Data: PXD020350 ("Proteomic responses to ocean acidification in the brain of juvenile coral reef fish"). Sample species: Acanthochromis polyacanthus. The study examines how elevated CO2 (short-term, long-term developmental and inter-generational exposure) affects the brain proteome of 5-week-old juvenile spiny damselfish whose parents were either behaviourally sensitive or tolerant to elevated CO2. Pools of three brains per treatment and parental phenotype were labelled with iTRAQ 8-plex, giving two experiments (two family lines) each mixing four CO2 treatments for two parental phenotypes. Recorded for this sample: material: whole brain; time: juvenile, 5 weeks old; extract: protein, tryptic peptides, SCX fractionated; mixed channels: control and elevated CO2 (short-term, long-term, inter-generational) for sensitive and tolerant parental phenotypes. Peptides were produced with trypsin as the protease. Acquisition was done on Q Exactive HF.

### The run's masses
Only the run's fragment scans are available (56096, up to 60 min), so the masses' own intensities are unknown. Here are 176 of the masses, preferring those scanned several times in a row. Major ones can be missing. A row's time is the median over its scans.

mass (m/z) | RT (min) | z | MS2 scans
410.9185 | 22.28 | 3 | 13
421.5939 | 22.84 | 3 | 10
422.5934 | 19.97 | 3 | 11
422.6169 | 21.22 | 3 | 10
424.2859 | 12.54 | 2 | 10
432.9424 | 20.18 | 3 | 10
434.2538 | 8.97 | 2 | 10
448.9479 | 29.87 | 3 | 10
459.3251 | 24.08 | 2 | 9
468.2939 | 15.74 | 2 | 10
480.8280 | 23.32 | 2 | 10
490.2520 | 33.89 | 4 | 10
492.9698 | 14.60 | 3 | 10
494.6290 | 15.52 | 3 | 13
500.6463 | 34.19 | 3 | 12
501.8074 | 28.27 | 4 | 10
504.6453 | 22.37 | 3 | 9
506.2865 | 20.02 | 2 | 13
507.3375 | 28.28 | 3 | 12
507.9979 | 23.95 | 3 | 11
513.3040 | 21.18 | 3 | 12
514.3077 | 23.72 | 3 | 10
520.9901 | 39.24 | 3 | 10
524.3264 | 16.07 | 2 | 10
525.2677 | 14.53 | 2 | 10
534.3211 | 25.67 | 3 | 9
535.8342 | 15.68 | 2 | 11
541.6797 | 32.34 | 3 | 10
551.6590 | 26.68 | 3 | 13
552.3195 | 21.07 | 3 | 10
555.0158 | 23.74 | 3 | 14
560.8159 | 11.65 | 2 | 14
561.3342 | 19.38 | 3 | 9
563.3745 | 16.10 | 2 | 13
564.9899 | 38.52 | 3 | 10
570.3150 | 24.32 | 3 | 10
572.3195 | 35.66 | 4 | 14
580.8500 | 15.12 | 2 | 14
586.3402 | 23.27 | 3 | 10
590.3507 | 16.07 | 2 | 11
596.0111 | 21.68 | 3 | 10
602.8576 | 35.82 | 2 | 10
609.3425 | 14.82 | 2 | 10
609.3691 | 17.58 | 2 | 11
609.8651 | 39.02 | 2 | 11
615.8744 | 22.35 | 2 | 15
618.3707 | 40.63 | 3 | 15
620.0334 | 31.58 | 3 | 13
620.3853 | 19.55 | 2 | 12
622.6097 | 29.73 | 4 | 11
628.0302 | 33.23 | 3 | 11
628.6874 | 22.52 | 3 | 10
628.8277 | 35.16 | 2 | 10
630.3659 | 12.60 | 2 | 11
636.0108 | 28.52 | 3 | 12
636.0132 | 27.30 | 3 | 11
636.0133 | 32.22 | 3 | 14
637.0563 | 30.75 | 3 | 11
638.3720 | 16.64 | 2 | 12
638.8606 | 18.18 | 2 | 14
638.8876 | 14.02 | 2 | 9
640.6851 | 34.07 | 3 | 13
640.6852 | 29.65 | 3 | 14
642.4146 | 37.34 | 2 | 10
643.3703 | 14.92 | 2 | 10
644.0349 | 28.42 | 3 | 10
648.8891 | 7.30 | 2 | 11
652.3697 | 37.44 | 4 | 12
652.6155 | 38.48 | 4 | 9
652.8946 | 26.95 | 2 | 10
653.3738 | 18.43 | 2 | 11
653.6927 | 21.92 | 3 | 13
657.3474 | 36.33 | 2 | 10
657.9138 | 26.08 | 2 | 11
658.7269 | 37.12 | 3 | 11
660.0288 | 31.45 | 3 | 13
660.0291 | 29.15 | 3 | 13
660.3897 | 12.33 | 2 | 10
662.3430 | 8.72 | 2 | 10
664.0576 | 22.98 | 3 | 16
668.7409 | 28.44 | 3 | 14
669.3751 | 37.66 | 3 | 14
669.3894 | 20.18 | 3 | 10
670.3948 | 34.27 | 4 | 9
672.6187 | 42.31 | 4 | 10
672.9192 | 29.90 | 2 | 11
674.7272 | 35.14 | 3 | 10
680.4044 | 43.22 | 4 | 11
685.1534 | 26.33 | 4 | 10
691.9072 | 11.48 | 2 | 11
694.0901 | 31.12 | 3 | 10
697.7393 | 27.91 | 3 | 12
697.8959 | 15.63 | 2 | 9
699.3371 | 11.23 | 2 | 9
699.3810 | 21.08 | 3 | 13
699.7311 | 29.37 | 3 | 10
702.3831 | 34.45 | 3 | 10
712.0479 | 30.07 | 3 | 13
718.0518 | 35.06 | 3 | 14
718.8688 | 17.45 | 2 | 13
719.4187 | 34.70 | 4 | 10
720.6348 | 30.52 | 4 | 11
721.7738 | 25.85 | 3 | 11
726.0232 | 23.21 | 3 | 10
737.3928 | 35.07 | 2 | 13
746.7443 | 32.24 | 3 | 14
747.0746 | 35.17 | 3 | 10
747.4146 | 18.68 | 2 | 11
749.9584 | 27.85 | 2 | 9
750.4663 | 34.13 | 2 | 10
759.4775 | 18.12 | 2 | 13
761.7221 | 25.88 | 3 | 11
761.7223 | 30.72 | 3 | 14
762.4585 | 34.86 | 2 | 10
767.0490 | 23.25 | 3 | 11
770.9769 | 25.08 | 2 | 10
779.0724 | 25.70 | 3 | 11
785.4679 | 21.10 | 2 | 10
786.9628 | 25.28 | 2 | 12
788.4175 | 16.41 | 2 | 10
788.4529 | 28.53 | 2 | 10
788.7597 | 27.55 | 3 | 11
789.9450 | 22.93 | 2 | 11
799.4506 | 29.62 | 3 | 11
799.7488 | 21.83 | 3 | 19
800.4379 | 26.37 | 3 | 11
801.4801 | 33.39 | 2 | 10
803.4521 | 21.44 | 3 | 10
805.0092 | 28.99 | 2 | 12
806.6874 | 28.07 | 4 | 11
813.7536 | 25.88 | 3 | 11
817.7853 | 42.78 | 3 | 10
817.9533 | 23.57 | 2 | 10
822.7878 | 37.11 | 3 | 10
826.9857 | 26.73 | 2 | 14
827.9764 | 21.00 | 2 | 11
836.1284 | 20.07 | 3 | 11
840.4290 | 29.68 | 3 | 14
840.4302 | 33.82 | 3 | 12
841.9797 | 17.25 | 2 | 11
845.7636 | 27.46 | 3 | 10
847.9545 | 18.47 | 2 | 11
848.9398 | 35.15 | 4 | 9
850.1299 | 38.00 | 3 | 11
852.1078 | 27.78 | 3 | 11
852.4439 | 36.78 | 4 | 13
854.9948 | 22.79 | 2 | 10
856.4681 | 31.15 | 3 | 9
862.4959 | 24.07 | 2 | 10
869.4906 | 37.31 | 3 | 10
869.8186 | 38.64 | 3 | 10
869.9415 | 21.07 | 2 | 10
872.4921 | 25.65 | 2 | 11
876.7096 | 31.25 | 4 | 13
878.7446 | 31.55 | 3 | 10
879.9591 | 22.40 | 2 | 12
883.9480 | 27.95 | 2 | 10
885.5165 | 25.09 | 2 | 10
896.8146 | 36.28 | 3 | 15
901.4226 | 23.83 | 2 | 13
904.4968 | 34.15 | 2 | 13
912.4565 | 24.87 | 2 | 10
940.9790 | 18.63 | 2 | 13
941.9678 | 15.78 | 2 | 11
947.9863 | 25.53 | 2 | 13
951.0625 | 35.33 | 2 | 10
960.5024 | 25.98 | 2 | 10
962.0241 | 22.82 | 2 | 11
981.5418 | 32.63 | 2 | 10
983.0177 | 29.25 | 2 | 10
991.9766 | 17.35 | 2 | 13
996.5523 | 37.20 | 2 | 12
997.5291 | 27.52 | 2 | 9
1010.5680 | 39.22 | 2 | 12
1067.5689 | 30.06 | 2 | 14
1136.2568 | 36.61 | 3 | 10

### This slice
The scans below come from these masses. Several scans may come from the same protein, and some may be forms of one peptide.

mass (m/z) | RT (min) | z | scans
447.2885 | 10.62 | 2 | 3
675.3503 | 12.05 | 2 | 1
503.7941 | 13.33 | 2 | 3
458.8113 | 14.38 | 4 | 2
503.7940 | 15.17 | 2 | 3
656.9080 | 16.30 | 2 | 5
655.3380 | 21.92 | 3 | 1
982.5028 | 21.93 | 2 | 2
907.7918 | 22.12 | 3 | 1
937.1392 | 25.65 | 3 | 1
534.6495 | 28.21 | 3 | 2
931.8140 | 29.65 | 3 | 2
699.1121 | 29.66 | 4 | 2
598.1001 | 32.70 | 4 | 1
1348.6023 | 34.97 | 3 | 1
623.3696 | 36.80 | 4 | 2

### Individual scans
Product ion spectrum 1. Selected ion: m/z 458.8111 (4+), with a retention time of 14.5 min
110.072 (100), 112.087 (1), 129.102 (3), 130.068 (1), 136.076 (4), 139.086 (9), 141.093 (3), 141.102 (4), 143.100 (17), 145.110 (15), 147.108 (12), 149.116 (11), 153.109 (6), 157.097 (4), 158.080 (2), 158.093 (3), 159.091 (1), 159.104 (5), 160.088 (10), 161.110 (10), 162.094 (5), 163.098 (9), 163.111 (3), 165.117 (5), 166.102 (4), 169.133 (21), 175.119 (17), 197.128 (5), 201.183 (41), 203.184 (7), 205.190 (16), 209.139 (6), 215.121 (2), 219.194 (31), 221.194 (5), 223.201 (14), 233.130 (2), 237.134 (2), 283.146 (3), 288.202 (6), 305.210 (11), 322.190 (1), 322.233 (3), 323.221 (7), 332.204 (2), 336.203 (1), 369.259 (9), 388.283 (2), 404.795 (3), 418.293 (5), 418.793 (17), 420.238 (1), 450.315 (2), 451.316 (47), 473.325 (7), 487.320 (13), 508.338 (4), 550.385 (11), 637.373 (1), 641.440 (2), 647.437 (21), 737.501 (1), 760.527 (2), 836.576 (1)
Peptide: [iTRAQ8plex]-K[iTRAQ8plex]VHVLPVK[iTRAQ8plex] 0.99
Ions assigned:
- 451.316: y1
- 550.385: y2
- 647.437: y3
- 760.527: y4
- 369.259: b1(2+)
- 836.576: b2
- 418.793: b2(2+)
- 487.320: b3(2+)
- 336.203: int VHV
- 110.072: imm. H
- 305.210: cleaved tag

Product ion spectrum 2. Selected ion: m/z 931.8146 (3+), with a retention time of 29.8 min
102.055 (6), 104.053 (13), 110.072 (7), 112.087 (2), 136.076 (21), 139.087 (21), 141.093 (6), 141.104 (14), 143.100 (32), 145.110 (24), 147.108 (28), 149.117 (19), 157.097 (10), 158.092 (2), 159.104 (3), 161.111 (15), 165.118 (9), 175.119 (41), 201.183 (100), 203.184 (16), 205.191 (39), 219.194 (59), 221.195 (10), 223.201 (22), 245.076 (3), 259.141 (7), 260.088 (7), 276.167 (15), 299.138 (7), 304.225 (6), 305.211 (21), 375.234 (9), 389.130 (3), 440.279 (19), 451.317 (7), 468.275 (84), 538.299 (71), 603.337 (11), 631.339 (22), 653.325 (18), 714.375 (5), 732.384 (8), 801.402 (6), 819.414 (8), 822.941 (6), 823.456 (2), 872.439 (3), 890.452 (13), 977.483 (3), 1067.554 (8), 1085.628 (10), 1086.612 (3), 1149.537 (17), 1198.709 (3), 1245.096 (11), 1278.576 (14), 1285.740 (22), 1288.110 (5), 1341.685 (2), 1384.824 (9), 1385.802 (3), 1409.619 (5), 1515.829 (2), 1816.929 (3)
Peptide: [iTRAQ8plex]-YYTSASGDEMVSLK[iTRAQ8plex]DYVTR 0.99
Ions assigned:
- 175.119: y1
- 276.167: y2
- 375.234: y3
- 538.299: y4
- 653.325: y5
- 1085.628: y6
- 1198.709: y7
- 1285.740: y8
- 1384.824: y9
- 1515.829: y10
- 822.941: y11(2+)
- 1816.929: y13
- 468.275: b1
- 631.339: b2
- 732.384: b3
- 819.414: b4
- 890.452: b5
- 977.483: b6
- 1149.537: b8
- 1278.576: b9
- 1409.619: b10
- 158.092: y1-NH3
- 259.141: y2-NH3
- 714.375: b3-H2O
- 801.402: b4-H2O
- 872.439: b5-H2O
- 440.279: a1
- 603.337: a2
- 245.076: int DE
- 260.088: int SGD
- 389.130: int SGDE
- 102.055: imm. E
- 104.053: imm. M
- 112.087: imm. R-NH3
- 136.076: imm. Y
- 305.211: cleaved tag

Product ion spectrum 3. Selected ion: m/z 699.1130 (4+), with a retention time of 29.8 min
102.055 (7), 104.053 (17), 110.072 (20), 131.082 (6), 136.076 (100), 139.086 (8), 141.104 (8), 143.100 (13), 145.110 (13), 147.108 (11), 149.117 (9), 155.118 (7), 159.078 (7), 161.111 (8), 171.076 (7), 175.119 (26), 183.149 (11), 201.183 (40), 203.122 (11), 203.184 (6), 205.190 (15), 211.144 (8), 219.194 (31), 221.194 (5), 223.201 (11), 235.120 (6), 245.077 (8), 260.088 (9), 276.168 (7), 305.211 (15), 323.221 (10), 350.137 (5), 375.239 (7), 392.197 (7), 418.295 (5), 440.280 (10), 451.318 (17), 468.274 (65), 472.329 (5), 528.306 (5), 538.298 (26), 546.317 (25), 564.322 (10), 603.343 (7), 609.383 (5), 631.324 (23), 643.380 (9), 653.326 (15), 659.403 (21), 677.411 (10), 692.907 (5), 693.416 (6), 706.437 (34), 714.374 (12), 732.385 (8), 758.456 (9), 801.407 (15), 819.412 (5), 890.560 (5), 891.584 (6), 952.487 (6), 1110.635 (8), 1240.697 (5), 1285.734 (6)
Same neutral mass as scan 2, at another charge and at about the same time. Recurring here: that scan's b3, b4, y1, y2, y3, y4, y5 and y8.
Peptide: [iTRAQ8plex]-YYTSASGDEMVSLK[iTRAQ8plex]DYVTR 0.99
Ions assigned:
- 175.119: y1
- 276.168: y2
- 375.239: y3
- 538.298: y4
- 653.326: y5
- 1285.734: y8
- 643.380: y8(2+)
- 692.907: y9(2+)
- 952.487: y14(2+)
- 468.274: b1
- 732.385: b3
- 819.412: b4
- 714.374: b3-H2O
- 801.407: b4-H2O
- 440.280: a1
- 603.343: a2
- 260.088: int SGD
- 102.055: imm. E
- 104.053: imm. M
- 136.076: imm. Y
- 305.211: cleaved tag

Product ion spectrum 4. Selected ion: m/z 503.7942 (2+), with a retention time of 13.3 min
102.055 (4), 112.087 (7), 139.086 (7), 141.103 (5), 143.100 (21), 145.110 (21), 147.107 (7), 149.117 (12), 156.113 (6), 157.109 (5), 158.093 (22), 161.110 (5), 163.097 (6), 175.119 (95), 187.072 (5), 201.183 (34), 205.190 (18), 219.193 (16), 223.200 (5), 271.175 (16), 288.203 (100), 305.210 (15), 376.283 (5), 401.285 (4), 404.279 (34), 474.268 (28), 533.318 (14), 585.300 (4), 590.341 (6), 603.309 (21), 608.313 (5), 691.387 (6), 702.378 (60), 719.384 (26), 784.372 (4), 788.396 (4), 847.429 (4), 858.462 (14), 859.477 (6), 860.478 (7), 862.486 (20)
Peptide: [Acetyl]-MRIYLLR 0.25
Ions assigned:
- 175.119: y1
- 288.203: y2
- 401.285: y3
- 719.384: b5
- 157.109: y1-H2O
- 158.093: y1-NH3
- 271.175: y2-NH3
- 702.378: b5-NH3
- 112.087: imm. R-NH3

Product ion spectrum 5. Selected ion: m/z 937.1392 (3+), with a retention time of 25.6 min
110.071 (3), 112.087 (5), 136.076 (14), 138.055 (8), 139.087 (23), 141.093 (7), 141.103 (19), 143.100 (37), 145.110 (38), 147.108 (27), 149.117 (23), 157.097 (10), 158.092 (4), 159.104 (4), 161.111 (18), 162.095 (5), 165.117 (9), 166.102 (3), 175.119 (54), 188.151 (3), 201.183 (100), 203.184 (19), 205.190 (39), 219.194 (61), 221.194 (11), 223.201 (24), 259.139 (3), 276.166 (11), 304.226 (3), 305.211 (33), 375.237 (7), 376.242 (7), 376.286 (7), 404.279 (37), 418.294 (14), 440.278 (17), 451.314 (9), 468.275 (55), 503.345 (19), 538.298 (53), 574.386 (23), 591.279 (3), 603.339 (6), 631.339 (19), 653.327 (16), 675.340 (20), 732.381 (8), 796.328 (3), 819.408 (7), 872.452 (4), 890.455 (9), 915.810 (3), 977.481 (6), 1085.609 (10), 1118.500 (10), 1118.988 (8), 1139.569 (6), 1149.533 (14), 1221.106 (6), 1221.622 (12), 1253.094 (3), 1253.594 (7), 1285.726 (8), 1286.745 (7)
Compared with scan 3, the neutral mass is about 15.97 Da heavier. The peaks in common include scan 3's b3, b4, y1, y2, y3, y4, y5 and y8.
Peptide: [iTRAQ8plex]-YYTSASGDEM[Oxidation]VSLK[iTRAQ8plex]DYVTR 0.99
Ions assigned:
- 175.119: y1
- 276.166: y2
- 375.237: y3
- 538.298: y4
- 653.327: y5
- 1085.609: y6
- 1285.726: y8
- 468.275: b1
- 631.339: b2
- 732.381: b3
- 819.408: b4
- 890.455: b5
- 977.481: b6
- 1149.533: b8
- 158.092: y1-NH3
- 259.139: y2-NH3
- 872.452: b5-H2O
- 440.278: a1
- 603.339: a2
- 915.810: precursor-CH4SO(3+)
- 112.087: imm. R-NH3
- 136.076: imm. Y
- 305.211: cleaved tag

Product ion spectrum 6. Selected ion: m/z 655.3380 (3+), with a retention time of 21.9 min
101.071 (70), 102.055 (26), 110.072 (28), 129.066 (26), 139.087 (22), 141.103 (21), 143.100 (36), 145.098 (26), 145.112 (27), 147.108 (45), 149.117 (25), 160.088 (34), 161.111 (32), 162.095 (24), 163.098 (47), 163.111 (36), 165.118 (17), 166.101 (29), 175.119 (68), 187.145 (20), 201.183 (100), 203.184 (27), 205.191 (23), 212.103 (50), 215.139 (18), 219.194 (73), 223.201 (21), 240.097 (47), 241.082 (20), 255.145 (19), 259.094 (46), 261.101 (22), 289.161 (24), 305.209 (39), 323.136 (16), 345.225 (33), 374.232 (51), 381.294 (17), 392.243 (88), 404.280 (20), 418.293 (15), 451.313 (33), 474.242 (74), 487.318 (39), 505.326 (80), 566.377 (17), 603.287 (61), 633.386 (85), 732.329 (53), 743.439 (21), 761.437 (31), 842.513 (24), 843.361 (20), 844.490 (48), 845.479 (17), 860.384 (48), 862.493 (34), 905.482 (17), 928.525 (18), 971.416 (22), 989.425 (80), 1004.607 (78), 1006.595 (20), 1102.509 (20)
Peptide: [iTRAQ8plex]-SIQQTIEQEEGQNR 0.99
Ions assigned:
- 175.119: y1
- 289.161: y2
- 474.242: y4
- 603.287: y5
- 732.329: y6
- 860.384: y7
- 989.425: y8
- 1102.509: y9
- 392.243: b1
- 505.326: b2
- 633.386: b3
- 761.437: b4
- 862.493: b5
- 843.361: y7-NH3
- 971.416: y8-H2O
- 487.318: b2-H2O
- 743.439: b4-H2O
- 844.490: b5-H2O
- 101.071: imm. Q
- 102.055: imm. E
- 305.209: cleaved tag

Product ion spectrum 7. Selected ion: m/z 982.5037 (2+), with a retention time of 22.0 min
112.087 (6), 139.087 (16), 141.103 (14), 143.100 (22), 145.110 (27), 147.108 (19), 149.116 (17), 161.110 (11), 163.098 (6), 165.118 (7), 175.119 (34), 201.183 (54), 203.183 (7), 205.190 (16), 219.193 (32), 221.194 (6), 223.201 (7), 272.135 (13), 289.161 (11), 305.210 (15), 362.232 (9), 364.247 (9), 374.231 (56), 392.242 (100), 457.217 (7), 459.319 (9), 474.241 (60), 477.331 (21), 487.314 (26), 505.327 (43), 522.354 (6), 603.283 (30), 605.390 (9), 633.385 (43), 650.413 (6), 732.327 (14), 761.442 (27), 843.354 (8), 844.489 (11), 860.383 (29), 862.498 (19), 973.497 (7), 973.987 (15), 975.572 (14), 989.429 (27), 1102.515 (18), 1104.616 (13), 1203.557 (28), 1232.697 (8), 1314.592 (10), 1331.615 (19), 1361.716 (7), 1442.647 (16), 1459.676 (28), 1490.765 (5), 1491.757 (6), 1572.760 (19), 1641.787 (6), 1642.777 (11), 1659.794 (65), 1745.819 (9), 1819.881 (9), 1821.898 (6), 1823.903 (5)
Same neutral mass as scan 6, at another charge and at about the same time. The peaks in common include that scan's y1, y2, y4, y5, y6, y7, y8 and y9.
Peptide: [iTRAQ8plex]-SIQQTIEQEEGQNR 0.99
Ions assigned:
- 175.119: y1
- 289.161: y2
- 474.241: y4
- 603.283: y5
- 732.327: y6
- 860.383: y7
- 989.429: y8
- 1102.515: y9
- 1203.557: y10
- 1331.615: y11
- 1459.676: y12
- 1572.760: y13
- 392.242: b1
- 505.327: b2
- 633.385: b3
- 761.442: b4
- 862.498: b5
- 975.572: b6
- 1104.616: b7
- 1361.716: b9
- 1490.765: b10
- 272.135: y2-NH3
- 457.217: y4-NH3
- 843.354: y7-NH3
- 1314.592: y11-NH3
- 1442.647: y12-NH3
- 487.314: b2-H2O
- 844.489: b5-H2O
- 364.247: a1
- 477.331: a2
- 605.390: a3
- 973.497: precursor-H2O(2+)
- 973.987: precursor-NH3(2+)
- 112.087: imm. R-NH3
- 305.210: cleaved tag
- 1491.757: b10+i

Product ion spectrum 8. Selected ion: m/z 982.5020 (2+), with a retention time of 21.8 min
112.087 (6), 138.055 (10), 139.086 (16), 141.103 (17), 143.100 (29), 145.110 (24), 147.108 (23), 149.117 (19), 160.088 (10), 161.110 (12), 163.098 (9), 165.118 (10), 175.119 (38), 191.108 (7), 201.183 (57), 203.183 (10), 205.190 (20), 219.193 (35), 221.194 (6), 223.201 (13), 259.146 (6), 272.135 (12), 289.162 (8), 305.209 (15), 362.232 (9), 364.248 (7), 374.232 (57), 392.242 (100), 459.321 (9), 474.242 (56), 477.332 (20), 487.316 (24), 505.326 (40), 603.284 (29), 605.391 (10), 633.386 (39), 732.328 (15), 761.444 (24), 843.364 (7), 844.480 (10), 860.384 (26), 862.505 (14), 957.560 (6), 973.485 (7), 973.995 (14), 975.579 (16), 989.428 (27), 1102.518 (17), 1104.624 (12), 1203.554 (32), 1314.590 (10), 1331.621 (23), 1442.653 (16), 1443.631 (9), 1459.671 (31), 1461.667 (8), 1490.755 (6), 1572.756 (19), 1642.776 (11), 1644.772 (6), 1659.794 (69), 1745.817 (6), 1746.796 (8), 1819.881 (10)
The same neutral mass as scan 6, at another charge and at about the same time. Shared peaks include that scan's y1, y2, y4, y5, y6, y7, y8 and y9.
Peptide: [iTRAQ8plex]-SIQQTIEQEEGQNR 0.99
Ions assigned:
- 175.119: y1
- 289.162: y2
- 474.242: y4
- 603.284: y5
- 732.328: y6
- 860.384: y7
- 989.428: y8
- 1102.518: y9
- 1203.554: y10
- 1331.621: y11
- 1459.671: y12
- 1572.756: y13
- 392.242: b1
- 505.326: b2
- 633.386: b3
- 761.444: b4
- 862.505: b5
- 975.579: b6
- 1104.624: b7
- 1490.755: b10
- 272.135: y2-NH3
- 843.364: y7-NH3
- 1314.590: y11-NH3
- 1442.653: y12-NH3
- 487.316: b2-H2O
- 844.480: b5-H2O
- 957.560: b6-H2O
- 364.248: a1
- 477.332: a2
- 605.391: a3
- 973.485: precursor-H2O(2+)
- 973.995: precursor-NH3(2+)
- 112.087: imm. R-NH3

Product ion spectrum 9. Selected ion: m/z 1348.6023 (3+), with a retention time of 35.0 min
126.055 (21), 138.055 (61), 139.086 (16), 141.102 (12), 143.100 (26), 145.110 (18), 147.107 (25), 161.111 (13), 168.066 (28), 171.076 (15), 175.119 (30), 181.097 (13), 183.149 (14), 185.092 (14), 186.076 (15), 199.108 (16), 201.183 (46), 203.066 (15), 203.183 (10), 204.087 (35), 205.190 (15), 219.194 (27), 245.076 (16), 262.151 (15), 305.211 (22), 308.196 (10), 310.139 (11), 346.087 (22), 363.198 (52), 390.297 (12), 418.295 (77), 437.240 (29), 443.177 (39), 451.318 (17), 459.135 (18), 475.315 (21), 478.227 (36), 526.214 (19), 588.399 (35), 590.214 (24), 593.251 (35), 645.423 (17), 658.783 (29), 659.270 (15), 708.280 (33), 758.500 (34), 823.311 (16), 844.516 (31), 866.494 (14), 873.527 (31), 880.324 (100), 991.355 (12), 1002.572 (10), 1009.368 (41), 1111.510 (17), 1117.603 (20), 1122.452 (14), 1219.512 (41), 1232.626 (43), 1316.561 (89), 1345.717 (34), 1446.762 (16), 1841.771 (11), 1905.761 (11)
Peptide: [iTRAQ8plex]-LGLGIDEDDLTSDETTSAPTEDM[Oxidation]PPLEGDDDDTSR isolated at M+1 0.99
Ions assigned:
- 175.119: y1
- 262.151: y2
- 363.198: y3
- 478.227: y4
- 593.251: y5
- 708.280: y6
- 823.311: y7
- 880.324: y8
- 1009.368: y9
- 1122.452: y10
- 1219.512: y11
- 1316.561: y12
- 658.783: y12(2+)
- 1905.761: y17
- 418.295: b1
- 475.315: b2
- 588.399: b3
- 645.423: b4
- 758.500: b5
- 873.527: b6
- 1002.572: b7
- 1117.603: b8
- 1232.626: b9
- 1345.717: b10
- 1446.762: b11
- 991.355: y9-H2O
- 1841.771: y17-CH4SO
- 390.297: a1
- 181.097: int PT-H2O
- 199.108: int PT
- 203.066: int SD
- 245.076: int DE
- 308.196: int PPL
- 346.087: int DDD
- 437.240: int PPLE
- 443.177: int PTED
- 590.214: int PTEDM[Oxidation]
- 305.211: cleaved tag

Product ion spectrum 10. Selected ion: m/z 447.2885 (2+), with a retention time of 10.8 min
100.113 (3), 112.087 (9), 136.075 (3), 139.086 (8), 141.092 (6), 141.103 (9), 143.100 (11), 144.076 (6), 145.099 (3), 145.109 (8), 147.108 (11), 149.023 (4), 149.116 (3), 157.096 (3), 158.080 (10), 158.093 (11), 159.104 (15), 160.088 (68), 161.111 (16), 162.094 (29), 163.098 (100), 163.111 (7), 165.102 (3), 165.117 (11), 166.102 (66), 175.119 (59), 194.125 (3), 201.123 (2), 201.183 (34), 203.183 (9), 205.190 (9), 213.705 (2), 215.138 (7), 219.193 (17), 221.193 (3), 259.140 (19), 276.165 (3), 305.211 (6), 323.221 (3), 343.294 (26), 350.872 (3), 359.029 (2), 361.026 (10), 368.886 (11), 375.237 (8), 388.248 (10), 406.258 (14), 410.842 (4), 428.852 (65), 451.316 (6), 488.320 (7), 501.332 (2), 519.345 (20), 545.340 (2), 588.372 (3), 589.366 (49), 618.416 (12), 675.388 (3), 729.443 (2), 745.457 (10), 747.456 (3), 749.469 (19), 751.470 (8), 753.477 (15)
Peptide: unassigned

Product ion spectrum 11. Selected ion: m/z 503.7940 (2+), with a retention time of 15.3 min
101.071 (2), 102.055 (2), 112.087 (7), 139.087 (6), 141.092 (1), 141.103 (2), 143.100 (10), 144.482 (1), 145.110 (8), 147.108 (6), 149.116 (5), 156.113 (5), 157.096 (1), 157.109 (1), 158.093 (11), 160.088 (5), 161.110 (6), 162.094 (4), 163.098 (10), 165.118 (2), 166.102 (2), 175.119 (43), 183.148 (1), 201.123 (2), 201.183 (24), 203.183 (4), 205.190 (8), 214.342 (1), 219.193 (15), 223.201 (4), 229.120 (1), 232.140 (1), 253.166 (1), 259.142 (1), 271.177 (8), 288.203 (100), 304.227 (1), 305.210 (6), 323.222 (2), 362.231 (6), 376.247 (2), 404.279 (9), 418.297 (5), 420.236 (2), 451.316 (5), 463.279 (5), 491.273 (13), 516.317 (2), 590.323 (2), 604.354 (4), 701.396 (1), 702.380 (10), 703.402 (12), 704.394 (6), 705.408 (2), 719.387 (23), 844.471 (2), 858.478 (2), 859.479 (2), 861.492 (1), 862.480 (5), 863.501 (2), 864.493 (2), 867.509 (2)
Peptide: unidentified

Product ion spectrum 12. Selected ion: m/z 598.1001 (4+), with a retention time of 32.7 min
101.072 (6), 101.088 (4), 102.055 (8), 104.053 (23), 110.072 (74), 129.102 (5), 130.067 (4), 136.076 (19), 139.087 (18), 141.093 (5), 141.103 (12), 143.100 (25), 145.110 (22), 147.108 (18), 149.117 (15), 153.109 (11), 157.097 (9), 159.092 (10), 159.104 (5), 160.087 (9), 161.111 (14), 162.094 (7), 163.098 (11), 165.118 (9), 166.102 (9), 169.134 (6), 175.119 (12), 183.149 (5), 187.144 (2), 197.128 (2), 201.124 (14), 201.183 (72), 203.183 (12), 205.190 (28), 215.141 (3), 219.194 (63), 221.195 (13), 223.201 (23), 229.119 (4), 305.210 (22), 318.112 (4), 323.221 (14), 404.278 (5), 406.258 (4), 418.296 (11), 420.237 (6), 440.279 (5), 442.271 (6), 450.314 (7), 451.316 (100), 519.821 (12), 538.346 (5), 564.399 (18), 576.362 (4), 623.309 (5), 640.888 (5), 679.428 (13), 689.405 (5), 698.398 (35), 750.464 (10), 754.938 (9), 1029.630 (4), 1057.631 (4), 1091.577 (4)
Peptide: [iTRAQ8plex]-TK[iTRAQ8plex]AELEDLMADIK[iTRAQ8plex] 0.99
Ions assigned:
- 451.316: y1
- 564.399: y2
- 679.428: y3
- 750.464: y4
- 406.258: b1
- 519.821: b4(2+)
- 576.362: b5(2+)
- 640.888: b6(2+)
- 698.398: b7(2+)
- 754.938: b8(2+)
- 318.112: int MAD
- 102.055: imm. E
- 104.053: imm. M
- 305.210: cleaved tag

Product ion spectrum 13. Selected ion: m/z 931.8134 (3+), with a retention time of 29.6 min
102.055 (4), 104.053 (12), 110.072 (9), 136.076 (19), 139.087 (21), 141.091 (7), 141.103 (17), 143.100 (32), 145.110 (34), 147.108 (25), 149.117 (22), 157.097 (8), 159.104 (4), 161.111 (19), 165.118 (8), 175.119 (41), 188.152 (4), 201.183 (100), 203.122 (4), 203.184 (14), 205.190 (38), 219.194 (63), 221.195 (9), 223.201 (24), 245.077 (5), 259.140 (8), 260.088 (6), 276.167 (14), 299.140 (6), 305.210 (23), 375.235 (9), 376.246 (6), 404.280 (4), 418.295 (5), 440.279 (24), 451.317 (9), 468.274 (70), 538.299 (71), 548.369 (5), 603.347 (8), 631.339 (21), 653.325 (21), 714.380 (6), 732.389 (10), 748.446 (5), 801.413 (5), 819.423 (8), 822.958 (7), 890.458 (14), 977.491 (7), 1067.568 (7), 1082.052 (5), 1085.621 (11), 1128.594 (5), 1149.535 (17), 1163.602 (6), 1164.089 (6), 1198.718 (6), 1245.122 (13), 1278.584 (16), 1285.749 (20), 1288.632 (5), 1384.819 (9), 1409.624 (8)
Same precursor as scan 2 and at about the same time. The peaks in common include that scan's y3, y4, y5, y6, y7, y8, y9 and y11(2+).
Peptide: [iTRAQ8plex]-YYTSASGDEMVSLK[iTRAQ8plex]DYVTR 0.99
Ions assigned:
- 175.119: y1
- 276.167: y2
- 375.235: y3
- 538.299: y4
- 653.325: y5
- 1085.621: y6
- 1198.718: y7
- 1285.749: y8
- 1384.819: y9
- 822.958: y11(2+)
- 1082.052: y17(2+)
- 468.274: b1
- 631.339: b2
- 732.389: b3
- 819.423: b4
- 890.458: b5
- 977.491: b6
- 1149.535: b8
- 1278.584: b9
- 1409.624: b10
- 259.140: y2-NH3
- 714.380: b3-H2O
- 801.413: b4-H2O
- 440.279: a1
- 603.347: a2
- 245.077: int DE
- 260.088: int SGD
- 102.055: imm. E
- 104.053: imm. M
- 136.076: imm. Y

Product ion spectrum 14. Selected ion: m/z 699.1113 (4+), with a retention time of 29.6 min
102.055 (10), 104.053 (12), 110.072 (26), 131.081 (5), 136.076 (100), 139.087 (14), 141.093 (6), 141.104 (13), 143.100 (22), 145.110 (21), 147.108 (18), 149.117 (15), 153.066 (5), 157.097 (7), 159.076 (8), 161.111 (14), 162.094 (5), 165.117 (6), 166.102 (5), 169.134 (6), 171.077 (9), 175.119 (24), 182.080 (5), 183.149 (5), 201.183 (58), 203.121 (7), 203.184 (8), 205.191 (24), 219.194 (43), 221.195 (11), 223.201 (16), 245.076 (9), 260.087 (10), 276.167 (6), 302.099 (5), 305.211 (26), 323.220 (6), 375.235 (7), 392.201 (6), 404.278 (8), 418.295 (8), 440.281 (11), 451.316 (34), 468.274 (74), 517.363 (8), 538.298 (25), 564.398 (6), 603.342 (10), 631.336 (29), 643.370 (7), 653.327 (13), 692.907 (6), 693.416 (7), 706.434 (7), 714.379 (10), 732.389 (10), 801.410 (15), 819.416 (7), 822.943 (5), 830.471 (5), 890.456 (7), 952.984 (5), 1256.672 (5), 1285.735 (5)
Same neutral mass as scan 13, in a different charge state and at about the same time. Shared peaks include that scan's b5, y1, y2, y3, y4, y5, y8 and y11(2+).
Peptide: [iTRAQ8plex]-YYTSASGDEMVSLK[iTRAQ8plex]DYVTR 0.99
Ions assigned:
- 175.119: y1
- 276.167: y2
- 375.235: y3
- 538.298: y4
- 653.327: y5
- 1285.735: y8
- 643.370: y8(2+)
- 692.907: y9(2+)
- 822.943: y11(2+)
- 468.274: b1
- 631.336: b2
- 732.389: b3
- 819.416: b4
- 890.456: b5
- 714.379: b3-H2O
- 801.410: b4-H2O
- 440.281: a1
- 603.342: a2
- 131.081: int SA-CO
- 159.076: int SA
- 245.076: int DE
- 260.087: int SGD
- 302.099: int GDE
- 102.055: imm. E
- 104.053: imm. M
- 136.076: imm. Y
- 305.211: cleaved tag

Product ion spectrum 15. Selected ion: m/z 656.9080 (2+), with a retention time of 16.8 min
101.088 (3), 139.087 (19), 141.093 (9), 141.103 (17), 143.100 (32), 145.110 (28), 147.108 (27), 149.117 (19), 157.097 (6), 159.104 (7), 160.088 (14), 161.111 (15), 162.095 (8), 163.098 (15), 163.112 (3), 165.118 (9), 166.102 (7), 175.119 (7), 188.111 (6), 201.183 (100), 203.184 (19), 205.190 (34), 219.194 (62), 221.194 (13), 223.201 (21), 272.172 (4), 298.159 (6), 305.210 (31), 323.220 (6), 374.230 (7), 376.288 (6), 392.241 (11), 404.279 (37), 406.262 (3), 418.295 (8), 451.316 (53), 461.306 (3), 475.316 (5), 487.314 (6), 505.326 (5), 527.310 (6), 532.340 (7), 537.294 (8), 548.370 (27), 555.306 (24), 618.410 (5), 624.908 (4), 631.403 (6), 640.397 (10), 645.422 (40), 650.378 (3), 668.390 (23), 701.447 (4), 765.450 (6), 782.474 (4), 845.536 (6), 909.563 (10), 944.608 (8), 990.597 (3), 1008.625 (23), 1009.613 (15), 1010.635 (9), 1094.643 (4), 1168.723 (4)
Peptide: [iTRAQ8plex]-GLLGLRHSR 0.30 or [iTRAQ8plex]-IGGLTDK[iTRAQ8plex] isolated at M+1 0.05
Ions assigned, taking the likeliest candidate:
- 175.119: y1
- 555.306: y4
- 668.390: y5
- 475.316: b2
- 645.422: b4
- 537.294: y4-H2O
- 650.378: y5-H2O
- 305.210: cleaved tag

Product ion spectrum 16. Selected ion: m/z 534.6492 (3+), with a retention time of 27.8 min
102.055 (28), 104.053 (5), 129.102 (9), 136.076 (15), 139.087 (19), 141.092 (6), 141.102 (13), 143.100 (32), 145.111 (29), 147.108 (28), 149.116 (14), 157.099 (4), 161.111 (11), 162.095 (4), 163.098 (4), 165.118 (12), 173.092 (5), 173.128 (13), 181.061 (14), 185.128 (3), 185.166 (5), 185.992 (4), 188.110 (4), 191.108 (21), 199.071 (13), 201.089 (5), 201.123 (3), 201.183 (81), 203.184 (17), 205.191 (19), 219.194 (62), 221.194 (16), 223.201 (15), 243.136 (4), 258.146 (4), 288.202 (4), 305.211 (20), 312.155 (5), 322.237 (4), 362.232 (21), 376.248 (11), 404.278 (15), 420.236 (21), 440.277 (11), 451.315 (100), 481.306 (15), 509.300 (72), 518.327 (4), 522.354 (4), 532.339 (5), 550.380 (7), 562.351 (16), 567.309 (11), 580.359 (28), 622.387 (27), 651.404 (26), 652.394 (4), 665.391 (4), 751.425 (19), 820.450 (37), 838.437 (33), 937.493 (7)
Peptide: [iTRAQ8plex]-GFIESLAEK[iTRAQ8plex] 0.99
Ions assigned:
- 451.315: y1
- 580.359: y2
- 362.232: b1
- 509.300: b2
- 622.387: b3
- 751.425: b4
- 562.351: y2-H2O
- 820.450: b5-H2O
- 481.306: a2
- 102.055: imm. E
- 305.211: cleaved tag

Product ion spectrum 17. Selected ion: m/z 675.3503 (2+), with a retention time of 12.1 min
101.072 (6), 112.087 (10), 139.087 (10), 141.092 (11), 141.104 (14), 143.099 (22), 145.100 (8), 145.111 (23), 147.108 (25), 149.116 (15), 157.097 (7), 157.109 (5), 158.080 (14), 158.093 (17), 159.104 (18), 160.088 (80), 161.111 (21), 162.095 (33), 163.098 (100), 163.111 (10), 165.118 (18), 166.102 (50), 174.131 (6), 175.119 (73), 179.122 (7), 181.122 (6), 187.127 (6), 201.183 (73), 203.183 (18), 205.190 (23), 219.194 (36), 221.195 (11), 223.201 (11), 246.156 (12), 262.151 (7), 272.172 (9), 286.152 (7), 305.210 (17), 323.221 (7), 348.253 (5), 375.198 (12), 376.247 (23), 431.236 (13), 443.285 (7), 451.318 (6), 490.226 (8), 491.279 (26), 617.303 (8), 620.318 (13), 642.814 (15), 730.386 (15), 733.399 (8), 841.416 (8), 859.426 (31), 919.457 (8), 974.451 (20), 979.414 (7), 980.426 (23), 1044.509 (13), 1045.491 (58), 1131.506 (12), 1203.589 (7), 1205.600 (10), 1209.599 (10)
Peptide: [iTRAQ8plex]-ADELGEQQR 0.99
Ions assigned:
- 175.119: y1
- 431.236: y3
- 617.303: y5
- 730.386: y6
- 859.426: y7
- 974.451: y8
- 376.247: b1
- 491.279: b2
- 620.318: b3
- 733.399: b4
- 919.457: b6
- 157.109: y1-H2O
- 158.093: y1-NH3
- 286.152: y2-NH3
- 841.416: y7-H2O
- 348.253: a1
- 101.072: imm. Q
- 112.087: imm. R-NH3
- 305.210: cleaved tag

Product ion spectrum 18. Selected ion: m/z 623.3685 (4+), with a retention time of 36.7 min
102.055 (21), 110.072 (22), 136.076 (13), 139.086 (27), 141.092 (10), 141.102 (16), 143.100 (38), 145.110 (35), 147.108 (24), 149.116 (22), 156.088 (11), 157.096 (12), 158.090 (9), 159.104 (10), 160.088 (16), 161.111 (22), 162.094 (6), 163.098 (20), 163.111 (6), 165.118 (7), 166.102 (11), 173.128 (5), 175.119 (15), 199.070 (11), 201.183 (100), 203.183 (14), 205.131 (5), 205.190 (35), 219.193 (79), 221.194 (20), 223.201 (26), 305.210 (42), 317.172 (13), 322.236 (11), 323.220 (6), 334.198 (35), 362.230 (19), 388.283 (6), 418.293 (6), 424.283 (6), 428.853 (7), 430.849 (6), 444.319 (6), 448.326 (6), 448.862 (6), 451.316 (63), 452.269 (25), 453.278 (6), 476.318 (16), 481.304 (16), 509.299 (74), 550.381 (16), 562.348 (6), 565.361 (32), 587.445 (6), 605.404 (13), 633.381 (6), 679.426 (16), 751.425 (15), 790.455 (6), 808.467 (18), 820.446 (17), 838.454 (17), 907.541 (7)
Against scan 16, the neutral mass is about 888.52 Da heavier. Shared peaks include scan 16's b1, b2, b4 and y1.
Peptide: [iTRAQ8plex]-GFIESLAEK[iTRAQ8plex]VEEVK[iTRAQ8plex] 0.99
Ions assigned:
- 451.316: y1
- 550.381: y2
- 679.426: y3
- 808.467: y4
- 907.541: y5
- 362.230: b1
- 509.299: b2
- 751.425: b4
- 838.454: b5
- 790.455: y4-H2O
- 820.446: b5-H2O
- 481.304: a2
- 633.381: int AEK[iTRAQ8plex]
- 102.055: imm. E
- 305.210: cleaved tag

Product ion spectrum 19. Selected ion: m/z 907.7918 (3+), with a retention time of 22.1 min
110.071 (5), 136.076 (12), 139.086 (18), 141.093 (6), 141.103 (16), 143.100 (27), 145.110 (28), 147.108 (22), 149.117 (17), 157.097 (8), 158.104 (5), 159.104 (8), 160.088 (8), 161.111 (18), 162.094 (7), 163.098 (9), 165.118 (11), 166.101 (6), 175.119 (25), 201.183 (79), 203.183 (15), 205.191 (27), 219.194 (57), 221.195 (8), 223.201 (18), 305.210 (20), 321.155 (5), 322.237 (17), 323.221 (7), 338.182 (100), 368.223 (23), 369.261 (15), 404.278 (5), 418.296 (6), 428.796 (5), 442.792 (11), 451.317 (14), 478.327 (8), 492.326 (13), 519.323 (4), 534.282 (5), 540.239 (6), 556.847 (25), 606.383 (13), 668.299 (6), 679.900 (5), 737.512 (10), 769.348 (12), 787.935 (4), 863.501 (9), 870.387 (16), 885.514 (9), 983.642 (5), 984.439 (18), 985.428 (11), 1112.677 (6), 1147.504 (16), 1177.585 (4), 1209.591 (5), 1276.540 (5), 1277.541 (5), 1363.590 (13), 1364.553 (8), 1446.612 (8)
Peptide: [iTRAQ8plex]-K[iTRAQ8plex]FVEVM[Oxidation]SEYNTTQSDYR 0.99
Ions assigned:
- 175.119: y1
- 338.182: y2
- 540.239: y4
- 668.299: y5
- 769.348: y6
- 870.387: y7
- 984.439: y8
- 1147.504: y9
- 1276.540: y10
- 1363.590: y11
- 737.512: b1
- 369.261: b1(2+)
- 442.792: b2(2+)
- 983.642: b3
- 492.326: b3(2+)
- 1112.677: b4
- 556.847: b4(2+)
- 606.383: b5(2+)
- 679.900: b6(2+)
- 787.935: b8(2+)
- 321.155: y2-NH3
- 1446.612: y12-CH4SO
- 136.076: imm. Y
- 305.210: cleaved tag
- 1277.541: y10+i

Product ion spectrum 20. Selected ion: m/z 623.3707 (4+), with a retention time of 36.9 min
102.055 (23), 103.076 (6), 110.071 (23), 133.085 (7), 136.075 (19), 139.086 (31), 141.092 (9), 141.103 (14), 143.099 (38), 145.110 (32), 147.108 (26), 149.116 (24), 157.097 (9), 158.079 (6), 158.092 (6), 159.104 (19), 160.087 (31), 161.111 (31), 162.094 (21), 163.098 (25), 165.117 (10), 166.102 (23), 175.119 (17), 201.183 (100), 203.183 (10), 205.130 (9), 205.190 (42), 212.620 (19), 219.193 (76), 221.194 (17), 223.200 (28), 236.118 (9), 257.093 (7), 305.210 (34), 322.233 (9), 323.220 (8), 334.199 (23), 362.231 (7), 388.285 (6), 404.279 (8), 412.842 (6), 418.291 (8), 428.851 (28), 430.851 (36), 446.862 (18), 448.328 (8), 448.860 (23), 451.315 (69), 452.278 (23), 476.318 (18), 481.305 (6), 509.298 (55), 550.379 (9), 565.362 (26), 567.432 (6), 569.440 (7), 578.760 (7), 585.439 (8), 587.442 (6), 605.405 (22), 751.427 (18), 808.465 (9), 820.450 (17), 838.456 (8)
The same precursor as scan 18 and at about the same time. Recurring here: that scan's b1, b2, b4, b5, y1, y2 and y4.
Peptide: [iTRAQ8plex]-GFIESLAEK[iTRAQ8plex]VEEVK[iTRAQ8plex] 0.99
Ions assigned:
- 451.315: y1
- 550.379: y2
- 808.465: y4
- 362.231: b1
- 509.298: b2
- 751.427: b4
- 838.456: b5
- 820.450: b5-H2O
- 481.305: a2
- 102.055: imm. E
- 305.210: cleaved tag

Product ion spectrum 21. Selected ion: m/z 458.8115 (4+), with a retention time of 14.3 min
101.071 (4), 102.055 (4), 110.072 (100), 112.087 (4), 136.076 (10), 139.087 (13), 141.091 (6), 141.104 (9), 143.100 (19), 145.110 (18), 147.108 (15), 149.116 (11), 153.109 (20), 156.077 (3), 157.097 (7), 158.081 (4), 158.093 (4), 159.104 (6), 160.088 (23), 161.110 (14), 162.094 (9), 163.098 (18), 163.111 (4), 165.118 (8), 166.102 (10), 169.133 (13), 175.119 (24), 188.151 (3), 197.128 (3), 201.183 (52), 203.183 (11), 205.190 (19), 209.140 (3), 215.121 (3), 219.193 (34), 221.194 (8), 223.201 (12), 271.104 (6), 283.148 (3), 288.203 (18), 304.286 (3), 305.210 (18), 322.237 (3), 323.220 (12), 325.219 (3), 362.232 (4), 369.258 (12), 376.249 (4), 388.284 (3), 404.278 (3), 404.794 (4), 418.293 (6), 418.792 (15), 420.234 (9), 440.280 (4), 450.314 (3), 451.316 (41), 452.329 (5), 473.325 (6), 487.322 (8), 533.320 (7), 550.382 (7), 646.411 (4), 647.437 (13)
Same precursor as scan 1 and at about the same time. Shared peaks include that scan's b1(2+), b2(2+), b3(2+), y1, y2 and y3.
Peptide: [iTRAQ8plex]-K[iTRAQ8plex]VHVLPVK[iTRAQ8plex] 0.99
Ions assigned:
- 451.316: y1
- 550.382: y2
- 647.437: y3
- 369.258: b1(2+)
- 418.792: b2(2+)
- 487.322: b3(2+)
- 325.219: b3(3+)
- 110.072: imm. H
- 305.210: cleaved tag

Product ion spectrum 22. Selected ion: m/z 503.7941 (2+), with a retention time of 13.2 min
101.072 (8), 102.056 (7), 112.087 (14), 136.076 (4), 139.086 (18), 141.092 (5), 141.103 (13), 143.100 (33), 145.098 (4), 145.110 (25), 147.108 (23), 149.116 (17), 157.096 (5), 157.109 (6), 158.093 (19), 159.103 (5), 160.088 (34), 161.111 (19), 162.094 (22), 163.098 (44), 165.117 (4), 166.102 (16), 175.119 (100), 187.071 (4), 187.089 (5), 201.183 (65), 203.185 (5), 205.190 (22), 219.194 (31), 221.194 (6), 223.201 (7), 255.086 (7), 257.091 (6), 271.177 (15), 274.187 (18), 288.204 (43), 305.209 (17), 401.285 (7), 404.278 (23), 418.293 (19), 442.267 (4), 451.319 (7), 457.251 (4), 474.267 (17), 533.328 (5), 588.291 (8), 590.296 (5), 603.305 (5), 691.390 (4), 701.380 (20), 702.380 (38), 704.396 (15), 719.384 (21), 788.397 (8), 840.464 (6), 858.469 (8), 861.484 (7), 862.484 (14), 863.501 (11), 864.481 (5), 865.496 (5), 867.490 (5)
Peptide: unidentified

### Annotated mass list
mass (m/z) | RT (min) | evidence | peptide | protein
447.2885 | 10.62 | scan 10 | unknown | -
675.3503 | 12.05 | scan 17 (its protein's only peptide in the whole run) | [iTRAQ8plex]-ADELGEQQR | Protein GOLM2 (A0A3Q1GBS1) (rests on one peptide)
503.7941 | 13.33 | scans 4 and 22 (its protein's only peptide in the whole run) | [Acetyl]-MRIYLLR (only a guess) | C2H2-type domain-containing protein (A0A3Q1FZH4), if the peptide is right (rests on one peptide)
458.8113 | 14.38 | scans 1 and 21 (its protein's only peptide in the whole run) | [iTRAQ8plex]-K[iTRAQ8plex]VHVLPVK[iTRAQ8plex] | High mobility group AT-hook 1a (A0A3Q1FXK9) (rests on one peptide)
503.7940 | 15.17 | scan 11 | unknown | -
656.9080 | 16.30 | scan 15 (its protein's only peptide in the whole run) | [iTRAQ8plex]-GLLGLRHSR (only a guess) | Small ribosomal subunit protein uS2m (A0A3Q1FT39), if the peptide is right (rests on one peptide)
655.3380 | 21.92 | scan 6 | [iTRAQ8plex]-SIQQTIEQEEGQNR | Syntaxin-1A (A0A3Q1FT55)
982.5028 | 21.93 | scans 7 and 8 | [iTRAQ8plex]-SIQQTIEQEEGQNR | Syntaxin-1A (A0A3Q1FT55)
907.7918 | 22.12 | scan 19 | [iTRAQ8plex]-K[iTRAQ8plex]FVEVM[Oxidation]SEYNTTQSDYR | Syntaxin-1A (A0A3Q1FT55)
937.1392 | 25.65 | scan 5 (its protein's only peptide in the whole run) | [iTRAQ8plex]-YYTSASGDEM[Oxidation]VSLK[iTRAQ8plex]DYVTR | Heat shock protein 90, alpha (cytosolic), class A member 1, tandem duplicate 2 (A0A3Q1FFI4) (rests on one peptide)
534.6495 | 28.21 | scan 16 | [iTRAQ8plex]-GFIESLAEK[iTRAQ8plex] | Syntaxin-1A (A0A3Q1FT55)
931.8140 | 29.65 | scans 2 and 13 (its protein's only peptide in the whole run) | [iTRAQ8plex]-YYTSASGDEMVSLK[iTRAQ8plex]DYVTR | Heat shock protein 90, alpha (cytosolic), class A member 1, tandem duplicate 2 (A0A3Q1FFI4) (rests on one peptide)
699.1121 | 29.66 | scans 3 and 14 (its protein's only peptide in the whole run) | [iTRAQ8plex]-YYTSASGDEMVSLK[iTRAQ8plex]DYVTR | Heat shock protein 90, alpha (cytosolic), class A member 1, tandem duplicate 2 (A0A3Q1FFI4) (rests on one peptide)
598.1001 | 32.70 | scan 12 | [iTRAQ8plex]-TK[iTRAQ8plex]AELEDLMADIK[iTRAQ8plex] | Syntaxin-1A (A0A3Q1FT55)
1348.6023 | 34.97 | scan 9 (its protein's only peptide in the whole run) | [iTRAQ8plex]-LGLGIDEDDLTSDETTSAPTEDM[Oxidation]PPLEGDDDDTSR isolated at M+1 | Heat shock protein 90, alpha (cytosolic), class A member 1, tandem duplicate 2 (A0A3Q1FFI4) (rests on one peptide)
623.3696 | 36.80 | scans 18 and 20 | [iTRAQ8plex]-GFIESLAEK[iTRAQ8plex]VEEVK[iTRAQ8plex] | Syntaxin-1A (A0A3Q1FT55)

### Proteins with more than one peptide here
- Scans 2, 3, 5, 9, 13 and 14: 2 peptides of Heat shock protein 90, alpha (cytosolic), class A member 1, tandem duplicate 2 (A0A3Q1FFI4). These scans cover residues 460-478 and 689-723 of its 728 residues.
- Scans 6, 7, 8, 12, 16, 18, 19 and 20: 5 peptides of Syntaxin-1A (A0A3Q1FT55). These scans cover residues 42-55, 71-83, 95-108 and 126-142 of its 287 residues.